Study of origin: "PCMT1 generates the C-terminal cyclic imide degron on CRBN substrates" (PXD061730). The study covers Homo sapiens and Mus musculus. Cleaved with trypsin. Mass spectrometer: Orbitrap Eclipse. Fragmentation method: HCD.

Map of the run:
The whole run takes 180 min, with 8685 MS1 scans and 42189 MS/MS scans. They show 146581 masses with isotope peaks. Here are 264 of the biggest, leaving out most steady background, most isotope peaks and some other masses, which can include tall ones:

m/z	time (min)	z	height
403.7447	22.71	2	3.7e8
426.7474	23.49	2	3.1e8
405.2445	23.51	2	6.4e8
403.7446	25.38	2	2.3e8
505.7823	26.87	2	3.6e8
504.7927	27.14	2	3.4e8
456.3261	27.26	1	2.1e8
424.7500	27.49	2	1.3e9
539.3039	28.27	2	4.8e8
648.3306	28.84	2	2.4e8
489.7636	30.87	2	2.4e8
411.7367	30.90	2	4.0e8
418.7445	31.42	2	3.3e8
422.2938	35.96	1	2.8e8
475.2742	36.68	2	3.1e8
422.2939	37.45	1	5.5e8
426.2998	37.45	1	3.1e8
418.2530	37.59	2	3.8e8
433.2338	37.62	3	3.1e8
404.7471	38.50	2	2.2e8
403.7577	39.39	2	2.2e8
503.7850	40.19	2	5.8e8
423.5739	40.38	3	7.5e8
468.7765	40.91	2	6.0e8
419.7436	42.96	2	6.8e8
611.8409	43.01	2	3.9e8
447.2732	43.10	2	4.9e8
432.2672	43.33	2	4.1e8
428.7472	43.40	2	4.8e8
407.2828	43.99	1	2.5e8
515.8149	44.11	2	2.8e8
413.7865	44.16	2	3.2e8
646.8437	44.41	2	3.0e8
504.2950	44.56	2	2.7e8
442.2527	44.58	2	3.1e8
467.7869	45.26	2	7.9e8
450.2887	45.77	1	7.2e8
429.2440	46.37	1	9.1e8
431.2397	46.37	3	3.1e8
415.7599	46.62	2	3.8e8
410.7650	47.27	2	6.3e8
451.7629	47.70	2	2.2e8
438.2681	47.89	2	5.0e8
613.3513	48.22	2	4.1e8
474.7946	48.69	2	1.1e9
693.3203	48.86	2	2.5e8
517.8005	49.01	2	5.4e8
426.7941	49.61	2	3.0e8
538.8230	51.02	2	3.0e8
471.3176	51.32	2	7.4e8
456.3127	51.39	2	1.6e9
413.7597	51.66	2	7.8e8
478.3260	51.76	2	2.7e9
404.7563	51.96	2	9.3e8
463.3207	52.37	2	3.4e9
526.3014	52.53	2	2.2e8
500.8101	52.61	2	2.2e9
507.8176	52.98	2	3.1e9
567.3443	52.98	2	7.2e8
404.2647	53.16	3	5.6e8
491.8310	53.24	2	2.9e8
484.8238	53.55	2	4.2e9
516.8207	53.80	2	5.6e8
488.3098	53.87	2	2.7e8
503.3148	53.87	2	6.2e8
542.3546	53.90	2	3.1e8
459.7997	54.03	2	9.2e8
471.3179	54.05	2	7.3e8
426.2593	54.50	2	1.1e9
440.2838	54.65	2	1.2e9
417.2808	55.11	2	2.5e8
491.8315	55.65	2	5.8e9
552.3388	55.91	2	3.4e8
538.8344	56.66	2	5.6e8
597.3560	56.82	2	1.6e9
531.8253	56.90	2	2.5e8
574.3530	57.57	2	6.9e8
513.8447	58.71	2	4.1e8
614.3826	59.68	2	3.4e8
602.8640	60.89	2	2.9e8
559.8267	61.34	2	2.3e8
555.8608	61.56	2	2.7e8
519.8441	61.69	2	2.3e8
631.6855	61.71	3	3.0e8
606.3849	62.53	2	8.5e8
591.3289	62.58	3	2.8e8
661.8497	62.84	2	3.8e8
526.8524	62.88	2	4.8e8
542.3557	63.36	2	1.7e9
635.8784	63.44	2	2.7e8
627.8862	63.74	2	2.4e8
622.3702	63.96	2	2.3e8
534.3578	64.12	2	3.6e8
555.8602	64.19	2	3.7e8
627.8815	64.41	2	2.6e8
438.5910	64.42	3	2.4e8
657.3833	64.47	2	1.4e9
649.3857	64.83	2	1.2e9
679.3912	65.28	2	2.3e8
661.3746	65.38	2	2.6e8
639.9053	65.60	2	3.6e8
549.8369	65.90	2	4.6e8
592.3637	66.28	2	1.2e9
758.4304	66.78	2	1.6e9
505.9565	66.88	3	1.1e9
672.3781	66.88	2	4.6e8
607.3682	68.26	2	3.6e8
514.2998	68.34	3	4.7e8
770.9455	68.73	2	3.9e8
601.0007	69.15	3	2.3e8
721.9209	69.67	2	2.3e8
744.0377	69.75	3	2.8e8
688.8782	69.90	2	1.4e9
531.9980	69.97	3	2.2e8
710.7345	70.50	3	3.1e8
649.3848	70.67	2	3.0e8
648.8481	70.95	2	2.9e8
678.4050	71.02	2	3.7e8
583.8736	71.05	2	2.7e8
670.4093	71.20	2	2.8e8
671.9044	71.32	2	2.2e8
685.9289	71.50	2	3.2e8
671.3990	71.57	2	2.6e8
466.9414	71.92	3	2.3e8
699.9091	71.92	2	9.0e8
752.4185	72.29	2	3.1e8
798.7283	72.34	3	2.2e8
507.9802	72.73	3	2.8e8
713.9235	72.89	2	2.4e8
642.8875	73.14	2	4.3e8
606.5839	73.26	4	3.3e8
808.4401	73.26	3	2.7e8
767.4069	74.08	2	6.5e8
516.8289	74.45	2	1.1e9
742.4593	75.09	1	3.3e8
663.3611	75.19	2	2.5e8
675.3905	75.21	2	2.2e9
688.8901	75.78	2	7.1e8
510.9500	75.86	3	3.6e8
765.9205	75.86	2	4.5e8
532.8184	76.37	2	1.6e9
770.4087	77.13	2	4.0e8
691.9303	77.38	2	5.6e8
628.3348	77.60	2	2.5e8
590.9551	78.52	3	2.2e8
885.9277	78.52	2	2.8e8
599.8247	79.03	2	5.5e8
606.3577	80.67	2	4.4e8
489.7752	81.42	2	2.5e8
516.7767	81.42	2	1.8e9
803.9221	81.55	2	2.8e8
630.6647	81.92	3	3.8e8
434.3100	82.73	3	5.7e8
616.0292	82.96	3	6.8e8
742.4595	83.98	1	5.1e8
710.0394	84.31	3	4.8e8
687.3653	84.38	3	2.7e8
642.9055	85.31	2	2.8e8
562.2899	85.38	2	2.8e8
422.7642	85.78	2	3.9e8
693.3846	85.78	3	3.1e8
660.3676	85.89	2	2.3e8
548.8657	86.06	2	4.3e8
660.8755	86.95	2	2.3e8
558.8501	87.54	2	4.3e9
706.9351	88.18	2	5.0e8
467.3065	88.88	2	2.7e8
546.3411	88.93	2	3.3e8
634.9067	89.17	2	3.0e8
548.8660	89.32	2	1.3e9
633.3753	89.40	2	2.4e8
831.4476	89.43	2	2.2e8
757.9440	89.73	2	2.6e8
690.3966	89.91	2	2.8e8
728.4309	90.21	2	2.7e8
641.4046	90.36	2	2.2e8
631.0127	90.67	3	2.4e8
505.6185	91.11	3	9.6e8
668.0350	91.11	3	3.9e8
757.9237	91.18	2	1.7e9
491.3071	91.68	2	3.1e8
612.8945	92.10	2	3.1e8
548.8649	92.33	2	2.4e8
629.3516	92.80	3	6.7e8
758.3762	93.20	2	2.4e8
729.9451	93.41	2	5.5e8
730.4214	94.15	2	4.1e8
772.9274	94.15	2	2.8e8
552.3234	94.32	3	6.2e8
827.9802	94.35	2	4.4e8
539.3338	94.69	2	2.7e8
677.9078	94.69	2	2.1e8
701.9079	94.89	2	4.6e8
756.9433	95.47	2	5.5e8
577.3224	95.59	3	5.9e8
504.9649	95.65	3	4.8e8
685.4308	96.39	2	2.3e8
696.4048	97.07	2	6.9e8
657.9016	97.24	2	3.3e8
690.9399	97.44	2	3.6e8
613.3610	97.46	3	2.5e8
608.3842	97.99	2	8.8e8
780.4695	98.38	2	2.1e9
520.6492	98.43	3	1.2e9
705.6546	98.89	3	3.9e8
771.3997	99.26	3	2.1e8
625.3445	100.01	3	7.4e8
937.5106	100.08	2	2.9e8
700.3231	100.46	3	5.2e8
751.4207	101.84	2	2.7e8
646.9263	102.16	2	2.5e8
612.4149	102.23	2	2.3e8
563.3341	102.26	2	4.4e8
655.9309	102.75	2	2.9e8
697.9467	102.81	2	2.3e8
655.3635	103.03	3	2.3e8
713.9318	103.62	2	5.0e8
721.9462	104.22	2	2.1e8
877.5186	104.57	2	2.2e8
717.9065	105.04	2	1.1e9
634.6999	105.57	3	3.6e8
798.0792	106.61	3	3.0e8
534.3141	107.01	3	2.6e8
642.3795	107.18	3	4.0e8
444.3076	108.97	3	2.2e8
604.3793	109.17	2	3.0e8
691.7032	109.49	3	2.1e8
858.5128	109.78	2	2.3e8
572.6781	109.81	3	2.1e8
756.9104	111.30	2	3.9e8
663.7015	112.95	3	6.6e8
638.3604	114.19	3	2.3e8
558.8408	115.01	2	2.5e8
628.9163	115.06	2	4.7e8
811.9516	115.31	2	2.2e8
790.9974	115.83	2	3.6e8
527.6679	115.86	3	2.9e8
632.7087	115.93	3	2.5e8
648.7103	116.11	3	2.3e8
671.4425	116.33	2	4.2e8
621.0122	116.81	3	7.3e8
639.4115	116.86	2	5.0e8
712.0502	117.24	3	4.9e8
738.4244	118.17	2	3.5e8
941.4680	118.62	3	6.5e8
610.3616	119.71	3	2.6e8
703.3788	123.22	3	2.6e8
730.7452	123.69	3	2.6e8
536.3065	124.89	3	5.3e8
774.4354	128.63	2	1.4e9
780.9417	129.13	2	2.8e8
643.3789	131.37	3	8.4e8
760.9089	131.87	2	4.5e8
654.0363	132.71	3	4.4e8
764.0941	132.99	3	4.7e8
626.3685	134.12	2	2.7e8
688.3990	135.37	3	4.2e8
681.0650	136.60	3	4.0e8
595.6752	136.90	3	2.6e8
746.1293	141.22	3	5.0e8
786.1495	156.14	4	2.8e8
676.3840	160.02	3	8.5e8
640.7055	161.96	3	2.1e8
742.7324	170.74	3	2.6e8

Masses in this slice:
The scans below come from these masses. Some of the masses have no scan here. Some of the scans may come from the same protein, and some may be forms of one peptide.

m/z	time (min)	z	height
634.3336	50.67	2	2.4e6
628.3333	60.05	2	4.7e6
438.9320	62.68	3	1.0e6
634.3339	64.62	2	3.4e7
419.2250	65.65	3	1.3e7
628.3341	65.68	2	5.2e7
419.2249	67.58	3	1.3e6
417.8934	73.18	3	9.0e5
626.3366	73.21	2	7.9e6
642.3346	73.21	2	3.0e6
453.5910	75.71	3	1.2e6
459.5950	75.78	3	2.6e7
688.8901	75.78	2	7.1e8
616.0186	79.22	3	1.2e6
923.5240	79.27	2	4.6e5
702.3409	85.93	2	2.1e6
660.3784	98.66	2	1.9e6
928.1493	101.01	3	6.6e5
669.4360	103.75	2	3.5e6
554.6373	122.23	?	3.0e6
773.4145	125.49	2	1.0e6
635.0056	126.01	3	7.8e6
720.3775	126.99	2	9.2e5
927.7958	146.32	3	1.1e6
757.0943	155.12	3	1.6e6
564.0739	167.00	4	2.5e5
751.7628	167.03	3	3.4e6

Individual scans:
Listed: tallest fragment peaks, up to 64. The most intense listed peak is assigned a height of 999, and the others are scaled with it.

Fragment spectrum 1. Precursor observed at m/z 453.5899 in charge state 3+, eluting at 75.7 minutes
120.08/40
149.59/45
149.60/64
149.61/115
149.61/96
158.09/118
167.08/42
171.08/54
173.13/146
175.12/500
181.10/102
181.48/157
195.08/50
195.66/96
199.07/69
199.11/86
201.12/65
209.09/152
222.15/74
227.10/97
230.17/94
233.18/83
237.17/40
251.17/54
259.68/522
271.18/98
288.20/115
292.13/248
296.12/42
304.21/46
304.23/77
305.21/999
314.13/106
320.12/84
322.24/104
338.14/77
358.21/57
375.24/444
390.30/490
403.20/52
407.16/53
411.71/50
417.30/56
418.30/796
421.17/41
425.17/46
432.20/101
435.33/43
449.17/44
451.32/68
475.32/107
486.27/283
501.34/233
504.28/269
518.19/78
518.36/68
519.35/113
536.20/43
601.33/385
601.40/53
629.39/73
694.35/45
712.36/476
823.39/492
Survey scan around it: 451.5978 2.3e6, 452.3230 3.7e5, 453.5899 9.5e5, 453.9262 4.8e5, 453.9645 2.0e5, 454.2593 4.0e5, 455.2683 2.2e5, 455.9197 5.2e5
Suggested sequence: (+304.21)-LTQE(-18.01)PESIR
Posterior probability: 90%
Explained peaks:
175.12	y1+
288.20	y2+
375.24	y3+
504.28	y4+
601.33	y5+
712.36	y6+
418.30	b1+
519.35	b2+
158.09	y1-NH3+
271.18	y2-NH3+
358.21	y3-NH3+
486.27	y4-H2O+
694.35	y6-H2O+
823.39	y7-NH3+
411.71	y7-H2O++
501.34	b2-H2O+
629.39	b3-H2O+
390.30	a1+
173.13	int(SI-CO)
181.10	int(E(-18.01)P-CO)
199.11	int(PE-CO)
201.12	int(SI)
209.09	int(E(-18.01)P)
227.10	int(PE)
296.12	int(PES-H2O)
314.13	int(PES)
320.12	int(E(-18.01)PE-H2O)
338.14	int(E(-18.01)PE)
425.17	int(E(-18.01)PES)
305.21	whole tag

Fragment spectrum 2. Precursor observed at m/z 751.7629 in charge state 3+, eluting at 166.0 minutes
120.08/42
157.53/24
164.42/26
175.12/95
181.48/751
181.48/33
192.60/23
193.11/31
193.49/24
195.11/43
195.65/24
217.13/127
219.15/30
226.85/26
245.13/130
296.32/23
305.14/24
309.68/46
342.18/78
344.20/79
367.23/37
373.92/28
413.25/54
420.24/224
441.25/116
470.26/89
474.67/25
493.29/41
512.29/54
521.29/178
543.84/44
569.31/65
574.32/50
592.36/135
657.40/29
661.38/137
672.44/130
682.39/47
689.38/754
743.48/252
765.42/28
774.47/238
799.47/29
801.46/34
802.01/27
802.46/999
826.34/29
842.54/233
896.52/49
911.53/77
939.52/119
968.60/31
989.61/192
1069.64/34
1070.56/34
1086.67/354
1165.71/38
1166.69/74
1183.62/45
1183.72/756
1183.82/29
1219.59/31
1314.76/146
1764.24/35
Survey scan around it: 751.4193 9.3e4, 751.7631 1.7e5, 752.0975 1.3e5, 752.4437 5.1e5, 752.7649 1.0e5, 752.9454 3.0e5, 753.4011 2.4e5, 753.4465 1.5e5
Suggested sequence: (+304.21)-DTPALHMPPFVAGLTLLR
Posterior probability: 99%
Explained peaks:
175.12	y1+
672.44	y6+
743.48	y7+
842.54	y8+
989.61	y9+
1086.67	y10+
543.84	y10++
1183.72	y11+
592.36	y11++
1314.76	y12+
420.24	b1+
521.29	b2+
689.38	b4+
802.46	b5+
939.52	b6+
470.26	b6++
1070.56	b7+
1069.64	y10-NH3+
1165.71	y11-H2O+
1166.69	y11-NH3+
493.29	a2+
661.38	a4+
774.47	a5+
911.53	a6+
195.11	int(PP)
217.13	int(PF-CO)
245.13	int(PF)
342.18	int(PPF)
344.20	int(PFV)
441.25	int(PPFV)
512.29	int(PPFVA)
569.31	int(PPFVAG)
120.08	Imm-F

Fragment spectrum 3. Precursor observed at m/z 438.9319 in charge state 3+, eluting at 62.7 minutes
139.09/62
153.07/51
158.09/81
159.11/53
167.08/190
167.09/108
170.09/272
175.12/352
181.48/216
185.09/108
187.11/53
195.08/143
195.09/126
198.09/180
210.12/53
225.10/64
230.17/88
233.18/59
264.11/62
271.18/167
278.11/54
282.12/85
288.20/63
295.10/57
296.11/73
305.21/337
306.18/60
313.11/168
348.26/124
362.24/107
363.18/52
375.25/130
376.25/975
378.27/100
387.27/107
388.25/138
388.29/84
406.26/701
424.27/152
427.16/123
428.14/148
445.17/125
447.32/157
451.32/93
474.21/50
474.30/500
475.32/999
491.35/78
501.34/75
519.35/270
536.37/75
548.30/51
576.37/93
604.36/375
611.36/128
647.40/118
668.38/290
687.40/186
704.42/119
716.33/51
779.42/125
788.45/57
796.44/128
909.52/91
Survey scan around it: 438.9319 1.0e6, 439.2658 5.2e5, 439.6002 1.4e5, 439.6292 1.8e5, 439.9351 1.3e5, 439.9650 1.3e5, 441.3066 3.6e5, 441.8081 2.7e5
Suggested sequence: (+304.21)-TLQGHSVIR
Posterior probability: 99%
Explained peaks:
175.12	y1+
288.20	y2+
387.27	y3+
474.30	y4+
611.36	y5+
306.18	y5++
668.38	y6+
796.44	y7+
909.52	y8+
406.26	b1+
519.35	b2+
647.40	b3+
704.42	b4+
158.09	y1-NH3+
271.18	y2-NH3+
779.42	y7-NH3+
501.34	b2-H2O+
687.40	b4-NH3+
378.27	a1+
491.35	a2+
264.11	int(GHS-H2O)
282.12	int(GHS)
305.21	whole tag

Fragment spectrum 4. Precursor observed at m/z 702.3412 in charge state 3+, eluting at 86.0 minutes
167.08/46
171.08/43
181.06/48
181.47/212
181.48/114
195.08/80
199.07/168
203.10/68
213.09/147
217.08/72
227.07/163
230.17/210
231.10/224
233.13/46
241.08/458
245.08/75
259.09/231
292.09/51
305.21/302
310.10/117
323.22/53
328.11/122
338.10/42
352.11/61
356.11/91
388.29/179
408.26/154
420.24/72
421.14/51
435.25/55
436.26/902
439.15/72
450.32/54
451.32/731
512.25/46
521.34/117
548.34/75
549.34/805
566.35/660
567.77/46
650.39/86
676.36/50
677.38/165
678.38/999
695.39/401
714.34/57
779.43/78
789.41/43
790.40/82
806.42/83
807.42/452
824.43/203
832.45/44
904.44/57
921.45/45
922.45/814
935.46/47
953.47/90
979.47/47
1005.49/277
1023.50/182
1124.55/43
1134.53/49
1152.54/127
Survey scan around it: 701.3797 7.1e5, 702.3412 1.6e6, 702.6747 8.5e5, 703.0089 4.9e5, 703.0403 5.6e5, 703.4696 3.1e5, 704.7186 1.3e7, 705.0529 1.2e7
Suggested sequence: (+304.21)-MIEEDTEEEEDK(+304.21)
Posterior probability: 99%
Explained peaks:
451.32	y1+
566.35	y2+
695.39	y3+
824.43	y4+
953.47	y5+
436.26	b1+
549.34	b2+
678.38	b3+
807.42	b4+
922.45	b5+
1023.50	b6+
1152.54	b7+
548.34	y2-H2O+
677.38	y3-H2O+
806.42	y4-H2O+
935.46	y5-H2O+
789.41	b4-H2O+
904.44	b5-H2O+
1005.49	b6-H2O+
1134.53	b7-H2O+
408.26	a1+
521.34	a2+
650.39	a3+
779.43	a4+
1124.55	a7+
199.07	int(DT-H2O)
203.10	int(TE-CO)
213.09	int(TE-H2O)
217.08	int(DT)
227.07	int(ED-H2O)
231.10	int(TE)
241.08	int(EE-H2O)
245.08	int(ED)
259.09	int(EE)
305.21	whole tag

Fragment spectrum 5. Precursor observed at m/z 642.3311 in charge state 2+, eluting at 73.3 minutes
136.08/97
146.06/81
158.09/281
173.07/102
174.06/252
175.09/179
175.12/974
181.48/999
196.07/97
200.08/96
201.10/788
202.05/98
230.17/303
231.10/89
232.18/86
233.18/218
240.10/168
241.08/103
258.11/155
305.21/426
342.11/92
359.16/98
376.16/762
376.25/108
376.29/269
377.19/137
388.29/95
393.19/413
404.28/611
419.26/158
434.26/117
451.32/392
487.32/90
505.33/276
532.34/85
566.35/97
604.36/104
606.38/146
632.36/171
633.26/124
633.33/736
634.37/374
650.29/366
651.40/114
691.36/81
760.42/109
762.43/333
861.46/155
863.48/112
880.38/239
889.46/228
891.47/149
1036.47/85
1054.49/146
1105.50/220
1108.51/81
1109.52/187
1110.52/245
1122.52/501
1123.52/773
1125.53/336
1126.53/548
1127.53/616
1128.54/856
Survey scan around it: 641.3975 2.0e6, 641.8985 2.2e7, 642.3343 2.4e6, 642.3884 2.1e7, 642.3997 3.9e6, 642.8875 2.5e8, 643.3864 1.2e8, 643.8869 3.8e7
Suggested sequence: (+304.21)-VTEQEW(+31.99)R
Posterior probability: 90%
Explained peaks:
175.12	y1+
393.19	y2+
650.29	y4+
880.38	y6+
404.28	b1+
505.33	b2+
634.37	b3+
762.43	b4+
891.47	b5+
158.09	y1-NH3+
376.16	y2-NH3+
633.26	y4-NH3+
487.32	b2-H2O+
376.29	a1+
606.38	a3+
863.48	a5+
633.33	parent-H2O++
359.16	int(TEQ)
305.21	whole tag

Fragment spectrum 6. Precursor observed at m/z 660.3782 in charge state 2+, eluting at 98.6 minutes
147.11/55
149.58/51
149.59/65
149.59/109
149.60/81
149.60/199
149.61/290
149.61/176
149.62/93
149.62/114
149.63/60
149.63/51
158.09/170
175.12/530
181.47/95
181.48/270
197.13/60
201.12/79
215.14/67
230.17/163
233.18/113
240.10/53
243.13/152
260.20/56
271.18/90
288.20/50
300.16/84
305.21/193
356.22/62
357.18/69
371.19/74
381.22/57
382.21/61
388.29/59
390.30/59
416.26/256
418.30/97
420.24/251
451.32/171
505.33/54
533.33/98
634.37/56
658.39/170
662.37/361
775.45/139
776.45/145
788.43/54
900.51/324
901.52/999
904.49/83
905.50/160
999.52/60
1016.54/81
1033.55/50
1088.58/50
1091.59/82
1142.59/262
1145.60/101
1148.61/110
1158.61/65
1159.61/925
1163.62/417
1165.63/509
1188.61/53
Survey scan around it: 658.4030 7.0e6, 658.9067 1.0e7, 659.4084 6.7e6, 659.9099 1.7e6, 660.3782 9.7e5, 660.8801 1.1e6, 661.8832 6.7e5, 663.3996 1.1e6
Suggested sequence: (+304.21)-DLELEQLR
Posterior probability: 99%
Explained peaks:
175.12	y1+
288.20	y2+
416.26	y3+
658.39	y5+
900.51	y7+
420.24	b1+
533.33	b2+
662.37	b3+
775.45	b4+
904.49	b5+
158.09	y1-NH3+
271.18	y2-NH3+
505.33	a2+
634.37	a3+
356.22	int(LEL)
371.19	int(LEQ)
305.21	whole tag

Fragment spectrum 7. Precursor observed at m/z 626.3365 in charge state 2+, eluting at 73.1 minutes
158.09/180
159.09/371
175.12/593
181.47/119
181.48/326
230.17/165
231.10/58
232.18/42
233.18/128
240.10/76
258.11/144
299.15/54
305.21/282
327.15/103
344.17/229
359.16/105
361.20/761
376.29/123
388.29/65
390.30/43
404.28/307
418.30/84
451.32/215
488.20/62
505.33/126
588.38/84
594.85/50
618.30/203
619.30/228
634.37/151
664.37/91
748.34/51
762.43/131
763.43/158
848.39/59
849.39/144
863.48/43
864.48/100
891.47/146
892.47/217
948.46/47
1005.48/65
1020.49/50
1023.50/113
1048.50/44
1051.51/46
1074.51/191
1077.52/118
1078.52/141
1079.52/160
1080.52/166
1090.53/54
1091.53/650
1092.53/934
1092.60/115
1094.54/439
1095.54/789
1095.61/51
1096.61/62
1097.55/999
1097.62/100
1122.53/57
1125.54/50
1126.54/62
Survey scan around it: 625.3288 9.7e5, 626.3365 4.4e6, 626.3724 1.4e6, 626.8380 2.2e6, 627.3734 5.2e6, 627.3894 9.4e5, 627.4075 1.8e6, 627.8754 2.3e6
Relative to scan 5, this peptide measures about 31.99 Da lighter. Shared peaks include scan 5's b1+, b2+, b3+, b4+, b5+ and y1+. Shifted by that mass: scan 5's y2+ to 361.20, y4+ to 618.30, y6+ to 848.39.
Suggested sequence: (+304.21)-VTEQEWR
Posterior probability: 99%
Explained peaks:
175.12	y1+
361.20	y2+
618.30	y4+
848.39	y6+
404.28	b1+
505.33	b2+
634.37	b3+
762.43	b4+
891.47	b5+
158.09	y1-NH3+
344.17	y2-NH3+
376.29	a1+
863.48	a5+
359.16	int(TEQ)
488.20	int(TEQE)
159.09	Imm-W
305.21	whole tag

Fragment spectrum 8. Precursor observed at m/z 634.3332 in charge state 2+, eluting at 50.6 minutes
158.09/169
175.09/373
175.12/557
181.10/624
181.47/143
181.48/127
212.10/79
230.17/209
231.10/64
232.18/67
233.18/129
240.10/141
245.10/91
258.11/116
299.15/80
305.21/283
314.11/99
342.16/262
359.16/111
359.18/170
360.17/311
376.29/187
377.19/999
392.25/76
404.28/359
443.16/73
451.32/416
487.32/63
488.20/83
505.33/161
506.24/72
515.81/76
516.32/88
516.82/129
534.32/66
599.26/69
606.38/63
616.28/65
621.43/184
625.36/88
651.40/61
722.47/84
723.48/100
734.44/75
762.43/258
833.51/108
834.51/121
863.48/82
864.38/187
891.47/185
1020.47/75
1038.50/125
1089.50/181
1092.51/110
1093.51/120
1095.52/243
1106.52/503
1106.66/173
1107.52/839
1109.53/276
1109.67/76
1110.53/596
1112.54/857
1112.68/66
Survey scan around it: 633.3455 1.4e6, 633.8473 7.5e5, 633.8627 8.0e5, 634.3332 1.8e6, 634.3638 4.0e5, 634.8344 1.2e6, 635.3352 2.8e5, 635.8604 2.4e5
Against scan 7, the neutral mass is about 15.99 Da heavier. Recurring here: that scan's b1+, b2+, b4+, b5+ and y1+. Shifted by that mass: scan 7's y2+ to 377.19, y6+ to 864.38.
Suggested sequence: (+304.21)-VTEQEW(+15.99)R
Posterior probability: 90%
Explained peaks:
175.12	y1+
377.19	y2+
506.24	y3+
864.38	y6+
404.28	b1+
505.33	b2+
762.43	b4+
891.47	b5+
158.09	y1-NH3+
359.18	y2-H2O+
360.17	y2-NH3+
616.28	y4-H2O+
487.32	b2-H2O+
376.29	a1+
606.38	a3+
734.44	a4+
863.48	a5+
359.16	int(TEQ)
488.20	int(TEQE)
305.21	whole tag

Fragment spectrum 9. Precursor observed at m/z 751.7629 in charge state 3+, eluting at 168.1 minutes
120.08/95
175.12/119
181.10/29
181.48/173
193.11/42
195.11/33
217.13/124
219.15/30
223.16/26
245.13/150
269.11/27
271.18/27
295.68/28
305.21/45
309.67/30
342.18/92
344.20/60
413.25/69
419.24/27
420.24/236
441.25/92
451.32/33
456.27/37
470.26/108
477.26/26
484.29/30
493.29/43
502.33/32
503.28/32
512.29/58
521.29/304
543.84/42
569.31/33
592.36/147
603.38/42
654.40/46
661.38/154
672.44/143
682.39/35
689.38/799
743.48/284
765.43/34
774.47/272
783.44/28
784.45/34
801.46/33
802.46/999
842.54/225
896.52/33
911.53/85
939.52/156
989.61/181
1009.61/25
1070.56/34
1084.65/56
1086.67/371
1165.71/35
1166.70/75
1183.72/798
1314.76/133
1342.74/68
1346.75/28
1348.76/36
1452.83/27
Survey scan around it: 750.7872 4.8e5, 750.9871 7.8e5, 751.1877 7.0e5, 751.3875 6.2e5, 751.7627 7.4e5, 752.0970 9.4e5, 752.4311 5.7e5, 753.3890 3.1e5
The same precursor as scan 2, but 2 min later. The peaks in common include scan 2's y7+, y8+, y9+, y10+, y10++, y11+, y11++ and y12+.
Suggested sequence: (+304.21)-DTPALHMPPFVAGLTLLR
Posterior probability: 99%
Explained peaks:
175.12	y1+
502.33	y4+
672.44	y6+
743.48	y7+
842.54	y8+
989.61	y9+
1086.67	y10+
543.84	y10++
1183.72	y11+
592.36	y11++
1314.76	y12+
420.24	b1+
521.29	b2+
689.38	b4+
802.46	b5+
939.52	b6+
470.26	b6++
1070.56	b7+
271.18	y2-NH3+
1165.71	y11-H2O+
1166.70	y11-NH3+
503.28	b2-H2O+
784.45	b5-H2O+
493.29	a2+
661.38	a4+
774.47	a5+
911.53	a6+
195.11	int(PP)
217.13	int(PF-CO)
245.13	int(PF)
269.11	int(HM)
342.18	int(PPF)
344.20	int(PFV)
419.24	int(PALH)
441.25	int(PPFV)
512.29	int(PPFVA)
569.31	int(PPFVAG)
120.08	Imm-F
305.21	whole tag

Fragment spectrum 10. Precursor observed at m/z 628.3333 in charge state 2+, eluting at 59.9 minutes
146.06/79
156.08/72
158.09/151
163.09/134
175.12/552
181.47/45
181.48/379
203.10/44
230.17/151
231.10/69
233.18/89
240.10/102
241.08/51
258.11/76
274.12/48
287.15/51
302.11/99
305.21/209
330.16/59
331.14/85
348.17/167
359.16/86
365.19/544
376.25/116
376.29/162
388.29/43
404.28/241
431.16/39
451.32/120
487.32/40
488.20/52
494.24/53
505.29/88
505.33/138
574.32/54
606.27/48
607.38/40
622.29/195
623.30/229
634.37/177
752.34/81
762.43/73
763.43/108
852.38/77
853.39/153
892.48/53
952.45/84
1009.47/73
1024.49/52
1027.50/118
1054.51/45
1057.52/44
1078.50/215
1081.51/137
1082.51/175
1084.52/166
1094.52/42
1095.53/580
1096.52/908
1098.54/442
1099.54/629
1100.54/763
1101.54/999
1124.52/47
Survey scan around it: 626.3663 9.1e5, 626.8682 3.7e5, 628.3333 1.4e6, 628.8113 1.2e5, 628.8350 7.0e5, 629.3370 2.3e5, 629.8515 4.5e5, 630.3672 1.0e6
Compared with scan 7, this peptide measures about 3.99 Da heavier. Shared peaks include scan 7's b1+, b2+, b3+, b4+ and y1+. Moved by the same mass: scan 7's y2+ to 365.19, y4+ to 622.29, y6+ to 852.38.
Suggested sequence: (+304.21)-VTEQEW(+3.99)R
Posterior probability: 90%
Explained peaks:
175.12	y1+
365.19	y2+
494.24	y3+
622.29	y4+
852.38	y6+
404.28	b1+
505.33	b2+
634.37	b3+
762.43	b4+
158.09	y1-NH3+
348.17	y2-NH3+
487.32	b2-H2O+
376.29	a1+
359.16	int(TEQ)
488.20	int(TEQE)
305.21	whole tag

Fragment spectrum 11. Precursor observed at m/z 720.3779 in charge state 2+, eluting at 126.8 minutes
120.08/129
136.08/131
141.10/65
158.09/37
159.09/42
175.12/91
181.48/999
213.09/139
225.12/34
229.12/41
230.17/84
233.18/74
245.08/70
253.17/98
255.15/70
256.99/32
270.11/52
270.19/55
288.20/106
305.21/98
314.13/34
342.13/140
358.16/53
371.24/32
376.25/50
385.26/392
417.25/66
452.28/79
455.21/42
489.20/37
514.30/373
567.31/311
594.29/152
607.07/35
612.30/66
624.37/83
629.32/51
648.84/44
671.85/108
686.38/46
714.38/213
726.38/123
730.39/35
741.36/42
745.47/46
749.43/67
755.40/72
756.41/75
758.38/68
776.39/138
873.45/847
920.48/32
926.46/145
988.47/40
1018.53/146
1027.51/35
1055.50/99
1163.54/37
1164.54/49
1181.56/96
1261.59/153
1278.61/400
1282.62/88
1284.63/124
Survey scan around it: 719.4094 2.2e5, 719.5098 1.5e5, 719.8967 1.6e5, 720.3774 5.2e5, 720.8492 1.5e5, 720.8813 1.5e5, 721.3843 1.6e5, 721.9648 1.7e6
Suggested sequence: (+304.21)-FDFPDELRP
Posterior probability: 99%
Explained peaks:
385.26	y3+
514.30	y4+
629.32	y5+
726.38	y6+
873.45	y7+
988.47	y8+
452.28	b1+
567.31	b2+
714.38	b3+
926.46	b5+
1055.50	b6+
255.15	y2-NH3+
612.30	y5-NH3+
686.38	a3+
1027.51	a6+
342.13	int(PDE)
358.16	int(DEL)
455.21	int(PDEL)
489.20	int(FPDE)
120.08	Imm-F
305.21	whole tag

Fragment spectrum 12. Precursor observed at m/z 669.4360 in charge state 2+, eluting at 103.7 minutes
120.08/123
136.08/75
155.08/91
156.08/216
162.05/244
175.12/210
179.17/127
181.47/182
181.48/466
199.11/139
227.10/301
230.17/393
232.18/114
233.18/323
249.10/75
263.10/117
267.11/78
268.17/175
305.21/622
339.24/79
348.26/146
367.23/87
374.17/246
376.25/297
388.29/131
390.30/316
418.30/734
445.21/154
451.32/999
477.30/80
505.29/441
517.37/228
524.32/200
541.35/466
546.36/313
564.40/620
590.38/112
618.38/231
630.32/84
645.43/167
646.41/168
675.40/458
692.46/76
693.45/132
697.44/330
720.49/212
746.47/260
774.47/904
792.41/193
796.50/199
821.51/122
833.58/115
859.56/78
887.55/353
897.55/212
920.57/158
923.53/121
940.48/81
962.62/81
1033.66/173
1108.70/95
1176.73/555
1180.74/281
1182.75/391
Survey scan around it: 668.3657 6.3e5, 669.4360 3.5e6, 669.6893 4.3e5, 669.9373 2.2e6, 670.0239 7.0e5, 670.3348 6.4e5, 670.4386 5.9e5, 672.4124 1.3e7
Suggested sequence: (+304.21)-AELGVLK(+304.21)
Posterior probability: 99%
Explained peaks:
451.32	y1+
564.40	y2+
720.49	y4+
833.58	y5+
962.62	y6+
376.25	b1+
505.29	b2+
618.38	b3+
675.40	b4+
774.47	b5+
887.55	b6+
348.26	a1+
477.30	a2+
590.38	a3+
746.47	a5+
859.56	a6+
305.21	whole tag

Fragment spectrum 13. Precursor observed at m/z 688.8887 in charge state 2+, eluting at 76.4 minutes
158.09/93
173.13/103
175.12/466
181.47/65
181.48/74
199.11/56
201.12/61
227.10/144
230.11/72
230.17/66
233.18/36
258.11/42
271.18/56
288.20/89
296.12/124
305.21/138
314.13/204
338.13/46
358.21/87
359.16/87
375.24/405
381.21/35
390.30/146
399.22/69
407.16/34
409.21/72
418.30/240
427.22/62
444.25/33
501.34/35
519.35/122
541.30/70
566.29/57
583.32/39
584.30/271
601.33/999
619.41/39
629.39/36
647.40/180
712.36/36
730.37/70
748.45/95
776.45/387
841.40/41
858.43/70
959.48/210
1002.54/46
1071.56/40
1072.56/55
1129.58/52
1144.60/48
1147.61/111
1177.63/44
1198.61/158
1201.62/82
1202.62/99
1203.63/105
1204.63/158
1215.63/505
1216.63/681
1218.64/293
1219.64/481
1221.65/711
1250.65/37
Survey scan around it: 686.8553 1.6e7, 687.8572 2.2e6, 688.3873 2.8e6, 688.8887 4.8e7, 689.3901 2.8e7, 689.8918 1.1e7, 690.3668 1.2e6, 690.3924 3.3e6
Against scan 1, the neutral mass is about 18.01 Da heavier. The peaks in common include scan 1's b1+, b2+, y1+, y2+, y3+ and y5+. Shifted by that mass: that scan's y6+ to 730.37.
Suggested sequence: (+304.21)-LTQEPESIR
Posterior probability: 99%
Explained peaks:
175.12	y1+
288.20	y2+
375.24	y3+
601.33	y5+
730.37	y6+
858.43	y7+
959.48	y8+
418.30	b1+
519.35	b2+
647.40	b3+
776.45	b4+
1002.54	b6+
158.09	y1-NH3+
271.18	y2-NH3+
358.21	y3-NH3+
583.32	y5-H2O+
584.30	y5-NH3+
712.36	y6-H2O+
841.40	y7-NH3+
501.34	b2-H2O+
629.39	b3-H2O+
1071.56	b7-H2O+
390.30	a1+
619.41	a3+
748.45	a4+
173.13	int(SI-CO)
199.11	int(EP-CO)
201.12	int(SI)
227.10	int(EP)
230.11	int(TQ)
258.11	int(QE)
296.12	int(PES-H2O)
314.13	int(PES)
359.16	int(TQE)
427.22	int(PESI)
305.21	whole tag

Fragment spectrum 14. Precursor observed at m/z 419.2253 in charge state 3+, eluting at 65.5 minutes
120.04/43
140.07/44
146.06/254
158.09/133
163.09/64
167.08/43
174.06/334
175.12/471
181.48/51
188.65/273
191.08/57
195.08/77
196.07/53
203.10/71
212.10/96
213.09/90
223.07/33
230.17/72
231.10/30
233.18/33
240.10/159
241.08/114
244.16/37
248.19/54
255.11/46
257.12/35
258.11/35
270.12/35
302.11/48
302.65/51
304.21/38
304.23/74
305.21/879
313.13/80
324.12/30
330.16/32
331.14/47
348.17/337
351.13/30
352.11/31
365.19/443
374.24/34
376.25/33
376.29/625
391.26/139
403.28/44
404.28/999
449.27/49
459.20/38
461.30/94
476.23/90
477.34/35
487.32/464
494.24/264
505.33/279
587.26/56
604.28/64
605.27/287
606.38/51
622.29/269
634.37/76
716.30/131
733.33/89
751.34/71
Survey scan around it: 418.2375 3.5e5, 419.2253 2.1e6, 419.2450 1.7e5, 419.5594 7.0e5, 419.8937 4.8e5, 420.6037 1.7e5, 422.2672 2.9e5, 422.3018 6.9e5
Same neutral mass as scan 10, at another charge, but 6 min later. Shared peaks include that scan's b1+, b2+, b3+, y1+, y2+, y3+ and y4+.
Suggested sequence: (+304.21)-VTEQEW(+3.99)R
Posterior probability: 90%
Explained peaks:
175.12	y1+
365.19	y2+
494.24	y3+
622.29	y4+
751.34	y5+
404.28	b1+
505.33	b2+
634.37	b3+
158.09	y1-NH3+
348.17	y2-NH3+
476.23	y3-H2O+
604.28	y4-H2O+
605.27	y4-NH3+
302.65	y4-H2O++
733.33	y5-H2O+
487.32	b2-H2O+
376.29	a1+
477.34	a2+
606.38	a3+
203.10	int(TE-CO)
213.09	int(TE-H2O)
231.10	int(TE)
240.10	int(EQ-H2O)
258.11	int(EQ)
305.21	whole tag

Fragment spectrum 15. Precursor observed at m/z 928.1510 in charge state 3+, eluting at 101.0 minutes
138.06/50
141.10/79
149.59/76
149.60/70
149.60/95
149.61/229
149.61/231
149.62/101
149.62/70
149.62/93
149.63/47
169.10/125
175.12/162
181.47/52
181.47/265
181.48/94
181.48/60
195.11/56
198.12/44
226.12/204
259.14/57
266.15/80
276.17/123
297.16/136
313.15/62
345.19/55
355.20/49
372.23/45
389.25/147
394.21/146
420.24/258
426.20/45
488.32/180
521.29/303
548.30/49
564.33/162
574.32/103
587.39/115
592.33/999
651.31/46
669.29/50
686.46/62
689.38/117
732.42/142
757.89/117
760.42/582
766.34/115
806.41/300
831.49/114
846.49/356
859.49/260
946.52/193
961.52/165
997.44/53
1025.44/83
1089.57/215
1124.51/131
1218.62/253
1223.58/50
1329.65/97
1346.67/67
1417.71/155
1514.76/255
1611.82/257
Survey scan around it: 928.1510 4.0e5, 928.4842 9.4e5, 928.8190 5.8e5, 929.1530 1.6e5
Suggested sequence: (+304.21)-DTAPAVSPQPPAQEQDC(+57.02)VVVITR
Posterior probability: 99%
Explained peaks:
175.12	y1+
276.17	y2+
389.25	y3+
488.32	y4+
587.39	y5+
686.46	y6+
846.49	y7+
961.52	y8+
1089.57	y9+
1218.62	y10+
1346.67	y11+
1417.71	y12+
1514.76	y13+
757.89	y13++
1611.82	y14+
806.41	y14++
420.24	b1+
521.29	b2+
592.33	b3+
689.38	b4+
760.42	b5+
859.49	b6+
946.52	b7+
259.14	y2-NH3+
372.23	y3-NH3+
1329.65	y11-NH3+
574.32	b3-H2O+
564.33	a3+
732.42	a5+
831.49	a6+
141.10	int(AP-CO)
169.10	int(AP)
195.11	int(PP)
198.12	int(PQ-CO)
226.12	int(PQ)
266.15	int(PPA)
297.16	int(PAQ)
313.15	int(SPQ)
355.20	int(PAVS)
394.21	int(QPPA)
426.20	int(PAQE)
651.31	int(PPAQEQ)
669.29	int(PAQEQD)

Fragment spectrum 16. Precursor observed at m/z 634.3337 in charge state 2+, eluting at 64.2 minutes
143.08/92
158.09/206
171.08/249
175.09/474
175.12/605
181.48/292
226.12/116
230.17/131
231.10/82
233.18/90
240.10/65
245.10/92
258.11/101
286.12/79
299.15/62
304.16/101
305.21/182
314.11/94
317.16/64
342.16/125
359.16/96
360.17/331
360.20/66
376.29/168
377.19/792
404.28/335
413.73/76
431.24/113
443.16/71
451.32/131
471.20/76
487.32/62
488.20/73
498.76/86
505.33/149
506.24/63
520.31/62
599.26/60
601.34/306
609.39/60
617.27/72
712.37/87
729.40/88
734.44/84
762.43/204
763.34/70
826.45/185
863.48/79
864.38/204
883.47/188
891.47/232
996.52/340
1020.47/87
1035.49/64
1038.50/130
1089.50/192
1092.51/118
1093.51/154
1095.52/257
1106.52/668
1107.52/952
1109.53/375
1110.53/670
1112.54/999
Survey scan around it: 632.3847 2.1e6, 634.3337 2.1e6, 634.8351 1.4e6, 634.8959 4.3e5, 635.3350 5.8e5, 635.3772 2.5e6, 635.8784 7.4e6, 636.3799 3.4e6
Same precursor as scan 8, but 14 min later. The peaks in common include that scan's b1+, b2+, b4+, b5+, y1+, y2+, y3+ and y6+.
Suggested sequence: (+304.21)-VTEQEW(+15.99)R
Posterior probability: 90%
Explained peaks:
175.12	y1+
377.19	y2+
506.24	y3+
763.34	y5+
864.38	y6+
404.28	b1+
505.33	b2+
762.43	b4+
891.47	b5+
158.09	y1-NH3+
360.17	y2-NH3+
617.27	y4-NH3+
487.32	b2-H2O+
376.29	a1+
734.44	a4+
863.48	a5+
359.16	int(TEQ)
488.20	int(TEQE)
305.21	whole tag

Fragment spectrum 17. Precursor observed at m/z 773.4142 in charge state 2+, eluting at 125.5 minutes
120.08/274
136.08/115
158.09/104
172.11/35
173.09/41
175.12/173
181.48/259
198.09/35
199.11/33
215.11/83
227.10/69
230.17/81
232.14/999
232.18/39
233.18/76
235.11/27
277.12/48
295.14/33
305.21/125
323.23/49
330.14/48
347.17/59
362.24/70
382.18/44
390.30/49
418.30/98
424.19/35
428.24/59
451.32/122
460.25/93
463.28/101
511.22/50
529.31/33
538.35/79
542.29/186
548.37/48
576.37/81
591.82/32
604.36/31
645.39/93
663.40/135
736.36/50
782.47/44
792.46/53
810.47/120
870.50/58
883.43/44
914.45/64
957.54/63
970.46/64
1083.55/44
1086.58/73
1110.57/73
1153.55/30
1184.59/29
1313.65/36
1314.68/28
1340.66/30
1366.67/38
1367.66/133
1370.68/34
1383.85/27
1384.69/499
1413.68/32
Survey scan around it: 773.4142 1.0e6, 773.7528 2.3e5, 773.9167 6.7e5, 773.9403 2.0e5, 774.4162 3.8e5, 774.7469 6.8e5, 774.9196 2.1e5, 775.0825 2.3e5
Suggested sequence: (+304.21)-GTISFFEIDGR
Posterior probability: 99%
Explained peaks:
175.12	y1+
232.14	y2+
347.17	y3+
460.25	y4+
736.36	y6+
883.43	y7+
970.46	y8+
1083.55	y9+
1184.59	y10+
362.24	b1+
463.28	b2+
576.37	b3+
663.40	b4+
810.47	b5+
957.54	b6+
1086.58	b7+
158.09	y1-NH3+
215.11	y2-NH3+
330.14	y3-NH3+
645.39	b4-H2O+
792.46	b5-H2O+
548.37	a3+
782.47	a5+
235.11	int(SF)
277.12	int(FE)
295.14	int(FF)
382.18	int(SFF)
424.19	int(FFE)
511.22	int(SFFE)
120.08	Imm-F
305.21	whole tag

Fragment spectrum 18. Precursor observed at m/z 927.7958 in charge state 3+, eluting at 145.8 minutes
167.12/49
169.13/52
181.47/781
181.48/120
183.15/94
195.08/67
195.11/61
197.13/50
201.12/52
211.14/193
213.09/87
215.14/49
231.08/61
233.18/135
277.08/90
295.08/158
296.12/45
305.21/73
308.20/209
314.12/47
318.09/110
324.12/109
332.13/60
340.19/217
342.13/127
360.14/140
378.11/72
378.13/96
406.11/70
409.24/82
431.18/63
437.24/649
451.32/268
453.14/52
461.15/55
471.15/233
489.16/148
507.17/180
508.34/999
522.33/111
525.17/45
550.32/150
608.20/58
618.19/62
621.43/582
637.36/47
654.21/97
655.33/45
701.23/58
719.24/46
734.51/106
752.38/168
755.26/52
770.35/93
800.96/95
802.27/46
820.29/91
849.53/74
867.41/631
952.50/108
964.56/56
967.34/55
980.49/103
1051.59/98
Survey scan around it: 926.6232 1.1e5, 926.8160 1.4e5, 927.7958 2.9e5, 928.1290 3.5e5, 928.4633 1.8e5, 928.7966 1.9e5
Suggested sequence: (+42.01)-STEM(+15.99)M(+15.99)TTEPVPPLELSDDILGK(+304.21)
Posterior probability: 99%
Explained peaks:
451.32	y1+
508.34	y2+
621.43	y3+
734.51	y4+
849.53	y5+
964.56	y6+
1051.59	y7+
800.96	y12++
360.14	b3+
507.17	b4+
654.21	b5+
755.26	b6+
213.09	b2-H2O+
342.13	b3-H2O+
489.16	b4-H2O+
967.34	b8-H2O+
308.20	int(PPL)
318.09	int(SDD)
340.19	int(PLE)
378.13	int(TEM(+15.99))
431.18	int(LSDD)
437.24	int(PPLE)
525.17	int(TEM(+15.99)M(+15.99))
550.32	int(PPLEL)
637.36	int(PPLELS)
655.33	int(PLELSD)
305.21	whole tag

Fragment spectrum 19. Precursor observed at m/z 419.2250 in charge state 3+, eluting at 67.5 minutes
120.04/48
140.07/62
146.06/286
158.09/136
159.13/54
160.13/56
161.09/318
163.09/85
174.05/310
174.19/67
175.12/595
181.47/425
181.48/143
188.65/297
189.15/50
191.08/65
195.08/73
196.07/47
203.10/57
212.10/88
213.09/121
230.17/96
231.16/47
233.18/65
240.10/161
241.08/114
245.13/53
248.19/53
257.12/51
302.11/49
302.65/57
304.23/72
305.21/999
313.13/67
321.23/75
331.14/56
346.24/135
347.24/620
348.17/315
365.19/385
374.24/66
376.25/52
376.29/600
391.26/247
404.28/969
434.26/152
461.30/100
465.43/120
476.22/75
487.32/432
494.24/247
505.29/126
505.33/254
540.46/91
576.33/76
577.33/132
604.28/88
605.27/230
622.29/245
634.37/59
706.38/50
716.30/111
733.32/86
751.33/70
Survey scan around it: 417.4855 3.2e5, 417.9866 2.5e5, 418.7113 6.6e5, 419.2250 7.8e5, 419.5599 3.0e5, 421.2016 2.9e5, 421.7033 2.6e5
Same precursor as scan 14, but 2 min later. Shared peaks include that scan's b1+, b2+, b3+, y1+, y2+, y3+, y4+ and y5+.
Suggested sequence: (+304.21)-VTEQEW(+3.99)R
Posterior probability: 90%
Explained peaks:
175.12	y1+
365.19	y2+
494.24	y3+
622.29	y4+
751.33	y5+
404.28	b1+
505.33	b2+
634.37	b3+
158.09	y1-NH3+
348.17	y2-NH3+
476.22	y3-H2O+
604.28	y4-H2O+
605.27	y4-NH3+
302.65	y4-H2O++
733.32	y5-H2O+
487.32	b2-H2O+
376.29	a1+
305.21	whole tag

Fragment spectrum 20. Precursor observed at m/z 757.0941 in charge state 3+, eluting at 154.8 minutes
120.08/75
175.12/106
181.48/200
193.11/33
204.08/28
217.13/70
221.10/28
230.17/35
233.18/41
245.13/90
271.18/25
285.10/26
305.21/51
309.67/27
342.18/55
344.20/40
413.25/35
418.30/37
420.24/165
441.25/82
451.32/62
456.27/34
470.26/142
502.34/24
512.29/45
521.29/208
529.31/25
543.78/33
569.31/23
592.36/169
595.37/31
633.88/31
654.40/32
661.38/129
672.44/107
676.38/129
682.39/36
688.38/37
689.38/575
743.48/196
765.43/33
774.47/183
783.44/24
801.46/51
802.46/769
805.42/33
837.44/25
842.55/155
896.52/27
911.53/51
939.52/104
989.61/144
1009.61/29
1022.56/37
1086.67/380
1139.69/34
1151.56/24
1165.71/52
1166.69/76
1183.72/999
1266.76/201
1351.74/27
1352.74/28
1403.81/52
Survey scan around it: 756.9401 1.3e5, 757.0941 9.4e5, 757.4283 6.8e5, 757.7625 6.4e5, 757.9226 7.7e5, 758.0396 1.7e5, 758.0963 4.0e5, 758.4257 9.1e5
Against scan 2, this peptide measures about 15.99 Da heavier. The peaks in common include scan 2's y1+, y6+, y7+, y8+, y9+, y10+, y11+ and y11++.
Suggested sequence: (+304.21)-DTPALHM(+15.99)PPFVAGLTLLR
Posterior probability: 99%
Explained peaks:
175.12	y1+
502.34	y4+
672.44	y6+
743.48	y7+
842.55	y8+
989.61	y9+
1086.67	y10+
1183.72	y11+
592.36	y11++
420.24	b1+
521.29	b2+
689.38	b4+
802.46	b5+
939.52	b6+
470.26	b6++
543.78	b7++
271.18	y2-NH3+
1165.71	y11-H2O+
1166.69	y11-NH3+
1266.76	y12-CH4SO+
1403.81	y13-CH4SO+
1022.56	b7-CH4SO+
661.38	a4+
774.47	a5+
911.53	a6+
217.13	int(PF-CO)
245.13	int(PF)
285.10	int(HM(+15.99))
342.18	int(PPF)
344.20	int(PFV)
441.25	int(PPFV)
512.29	int(PPFVA)
569.31	int(PPFVAG)
120.08	Imm-F
305.21	whole tag

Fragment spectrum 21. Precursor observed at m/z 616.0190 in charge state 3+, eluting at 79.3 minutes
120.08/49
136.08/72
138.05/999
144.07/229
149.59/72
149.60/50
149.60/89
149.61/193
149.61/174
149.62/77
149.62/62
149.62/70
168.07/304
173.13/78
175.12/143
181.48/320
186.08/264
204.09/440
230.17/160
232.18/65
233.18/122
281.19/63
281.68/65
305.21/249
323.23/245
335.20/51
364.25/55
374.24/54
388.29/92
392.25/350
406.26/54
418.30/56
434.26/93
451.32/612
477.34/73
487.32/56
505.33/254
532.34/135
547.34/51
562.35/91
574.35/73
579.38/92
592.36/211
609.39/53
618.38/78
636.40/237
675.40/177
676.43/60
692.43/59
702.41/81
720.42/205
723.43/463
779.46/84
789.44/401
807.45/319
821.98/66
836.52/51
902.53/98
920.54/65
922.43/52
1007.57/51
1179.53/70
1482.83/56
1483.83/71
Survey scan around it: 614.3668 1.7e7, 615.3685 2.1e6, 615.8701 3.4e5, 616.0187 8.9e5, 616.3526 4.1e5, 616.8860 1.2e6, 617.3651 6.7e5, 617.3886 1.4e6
Suggested sequence: (+304.21)-SISQSISGQK(+304.21) and O-linked sugar of composition HexNAc1 (+203.079 Da), position not fixed by the fragments
Posterior probability: 90%
Explained peaks:
451.32	y1+
579.38	y2+
636.40	y3+
723.43	y4+
836.52	y5+
392.25	b1+
505.33	b2+
592.36	b3+
720.42	b4+
807.45	b5+
920.54	b6+
1007.57	b7+
562.35	y2-NH3+
281.68	y2-NH3++
487.32	b2-H2O+
574.35	b3-H2O+
702.41	b4-H2O+
789.44	b5-H2O+
902.53	b6-H2O+
364.25	a1+
477.34	a2+
692.43	a4+
779.46	a5+
138.05	ox HexNAc fragment
144.07	ox HexNAc fragment
168.07	ox HexNAc-2H2O
186.08	ox HexNAc-H2O
204.09	ox HexNAc
821.98	Y0++
305.21	whole tag

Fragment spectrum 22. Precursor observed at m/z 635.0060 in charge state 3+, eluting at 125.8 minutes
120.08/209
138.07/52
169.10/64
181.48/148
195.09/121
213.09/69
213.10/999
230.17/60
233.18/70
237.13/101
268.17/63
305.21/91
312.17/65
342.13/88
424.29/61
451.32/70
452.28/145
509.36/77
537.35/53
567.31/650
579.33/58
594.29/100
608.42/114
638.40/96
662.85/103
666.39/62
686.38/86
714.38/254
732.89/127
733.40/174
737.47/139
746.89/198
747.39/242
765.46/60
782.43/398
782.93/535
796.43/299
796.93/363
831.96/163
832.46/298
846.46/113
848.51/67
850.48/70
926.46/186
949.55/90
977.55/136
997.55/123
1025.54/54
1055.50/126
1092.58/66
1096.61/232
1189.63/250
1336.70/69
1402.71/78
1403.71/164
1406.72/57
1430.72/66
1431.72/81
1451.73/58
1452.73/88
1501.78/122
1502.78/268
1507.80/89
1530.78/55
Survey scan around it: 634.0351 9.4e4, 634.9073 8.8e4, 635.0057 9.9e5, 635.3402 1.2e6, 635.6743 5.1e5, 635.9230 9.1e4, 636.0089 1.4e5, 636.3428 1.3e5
Against scan 11, the neutral mass is about 463.25 Da heavier. The peaks in common include that scan's b1+, b2+, b3+, b5+ and b6+. Shifted by that mass: scan 11's y3+ to 848.51 (y8+ here), y4+ to 977.55 (y9+ here), y5+ to 1092.58 (y10+ here), y6+ to 1189.63 (y11+ here), y7+ to 1336.70 (y12+ here).
Suggested sequence: (+304.21)-FDFPDELRPAVVHG
Posterior probability: 99%
Explained peaks:
213.10	y2+
312.17	y3+
579.33	y6+
848.51	y8+
977.55	y9+
1092.58	y10+
1189.63	y11+
1336.70	y12+
1451.73	y13+
452.28	b1+
567.31	b2+
714.38	b3+
926.46	b5+
1055.50	b6+
662.85	b8++
746.89	b10++
796.43	b11++
195.09	y2-H2O+
424.29	a1+
686.38	a3+
169.10	int(PA)
213.09	int(PD)
237.13	int(VH)
268.17	int(PAV)
342.13	int(PDE)
120.08	Imm-F
305.21	whole tag
747.39	b10++ isotope
796.93	b11++ isotope
1452.73	y13+ isotope

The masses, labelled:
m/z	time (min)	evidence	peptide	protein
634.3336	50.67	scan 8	(+304.21)-VTEQEW(+15.99)R	Cltb
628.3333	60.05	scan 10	(+304.21)-VTEQEW(+3.99)R	Cltb
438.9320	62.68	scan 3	(+304.21)-TLQGHSVIR	Gatad2b
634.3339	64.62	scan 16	(+304.21)-VTEQEW(+15.99)R	Cltb
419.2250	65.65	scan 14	(+304.21)-VTEQEW(+3.99)R	Cltb
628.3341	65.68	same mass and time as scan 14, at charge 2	(+304.21)-VTEQEW(+3.99)R	Cltb
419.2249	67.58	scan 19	(+304.21)-VTEQEW(+3.99)R	Cltb
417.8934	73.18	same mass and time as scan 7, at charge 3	(+304.21)-VTEQEWR	Cltb
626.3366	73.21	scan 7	(+304.21)-VTEQEWR	Cltb
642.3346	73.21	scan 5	(+304.21)-VTEQEW(+31.99)R	Cltb
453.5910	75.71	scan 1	(+304.21)-LTQE(-18.01)PESIR	Cltb
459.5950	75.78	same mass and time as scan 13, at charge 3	(+304.21)-LTQEPESIR	Cltb
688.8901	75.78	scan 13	(+304.21)-LTQEPESIR	Cltb
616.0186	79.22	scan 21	(+304.21)-SISQSISGQK(+304.21) with O-linked sugar of composition HexNAc1 (+203.079 Da) (unlocalised)	Gatad2b
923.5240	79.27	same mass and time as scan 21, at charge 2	(+304.21)-SISQSISGQK(+304.21), carrying O-linked sugar of composition HexNAc1 (+203.079 Da) at an undetermined site	Gatad2b
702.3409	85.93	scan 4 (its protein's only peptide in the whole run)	(+304.21)-MIEEDTEEEEDK(+304.21)	Cplx3 (rests on one peptide)
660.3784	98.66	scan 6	(+304.21)-DLELEQLR	Gcc1
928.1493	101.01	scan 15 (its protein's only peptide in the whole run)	(+304.21)-DTAPAVSPQPPAQEQDC(+57.02)VVVITR	Prag1 (rests on one peptide)
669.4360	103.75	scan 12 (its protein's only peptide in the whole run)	(+304.21)-AELGVLK(+304.21)	Ercc6l (or a close relative) (rests on one peptide)
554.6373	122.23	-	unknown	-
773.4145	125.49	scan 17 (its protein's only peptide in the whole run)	(+304.21)-GTISFFEIDGR	Kat5 (rests on one peptide)
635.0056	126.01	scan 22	(+304.21)-FDFPDELRPAVVHG	Mag
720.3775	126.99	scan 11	(+304.21)-FDFPDELRP	Mag
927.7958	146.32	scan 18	(+42.01)-STEM(+15.99)M(+15.99)TTEPVPPLELSDDILGK(+304.21)	Ppp1r17
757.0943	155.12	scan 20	(+304.21)-DTPALHM(+15.99)PPFVAGLTLLR	Ppp1r17
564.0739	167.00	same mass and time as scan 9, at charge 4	(+304.21)-DTPALHMPPFVAGLTLLR	Ppp1r17
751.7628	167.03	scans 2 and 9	(+304.21)-DTPALHMPPFVAGLTLLR	Ppp1r17

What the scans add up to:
- Scans 1, 5, 7, 8, 10, 13, 14, 16 and 19: 2 peptides of Clathrin light chain B (Cltb, Q6IRU5). These scans cover residues 96-104 and 123-129 of its 229 residues.
- Scans 2, 9, 18 and 20: 2 peptides of Protein phosphatase 1 regulatory subunit 17 (Ppp1r17, Q9Z2E4). These scans cover residues 2-23 and 122-139 of its 159 residues.
- Scans 3 and 21: 2 peptides of Transcriptional repressor p66-beta (Gatad2b, Q8VHR5). These scans cover residues 242-250 and 585-594 of its 594 residues.
- Scans 11 and 22: 2 peptides of Myelin-associated glycoprotein (Mag, P20917). These scans cover residues 44-57 of its 627 residues.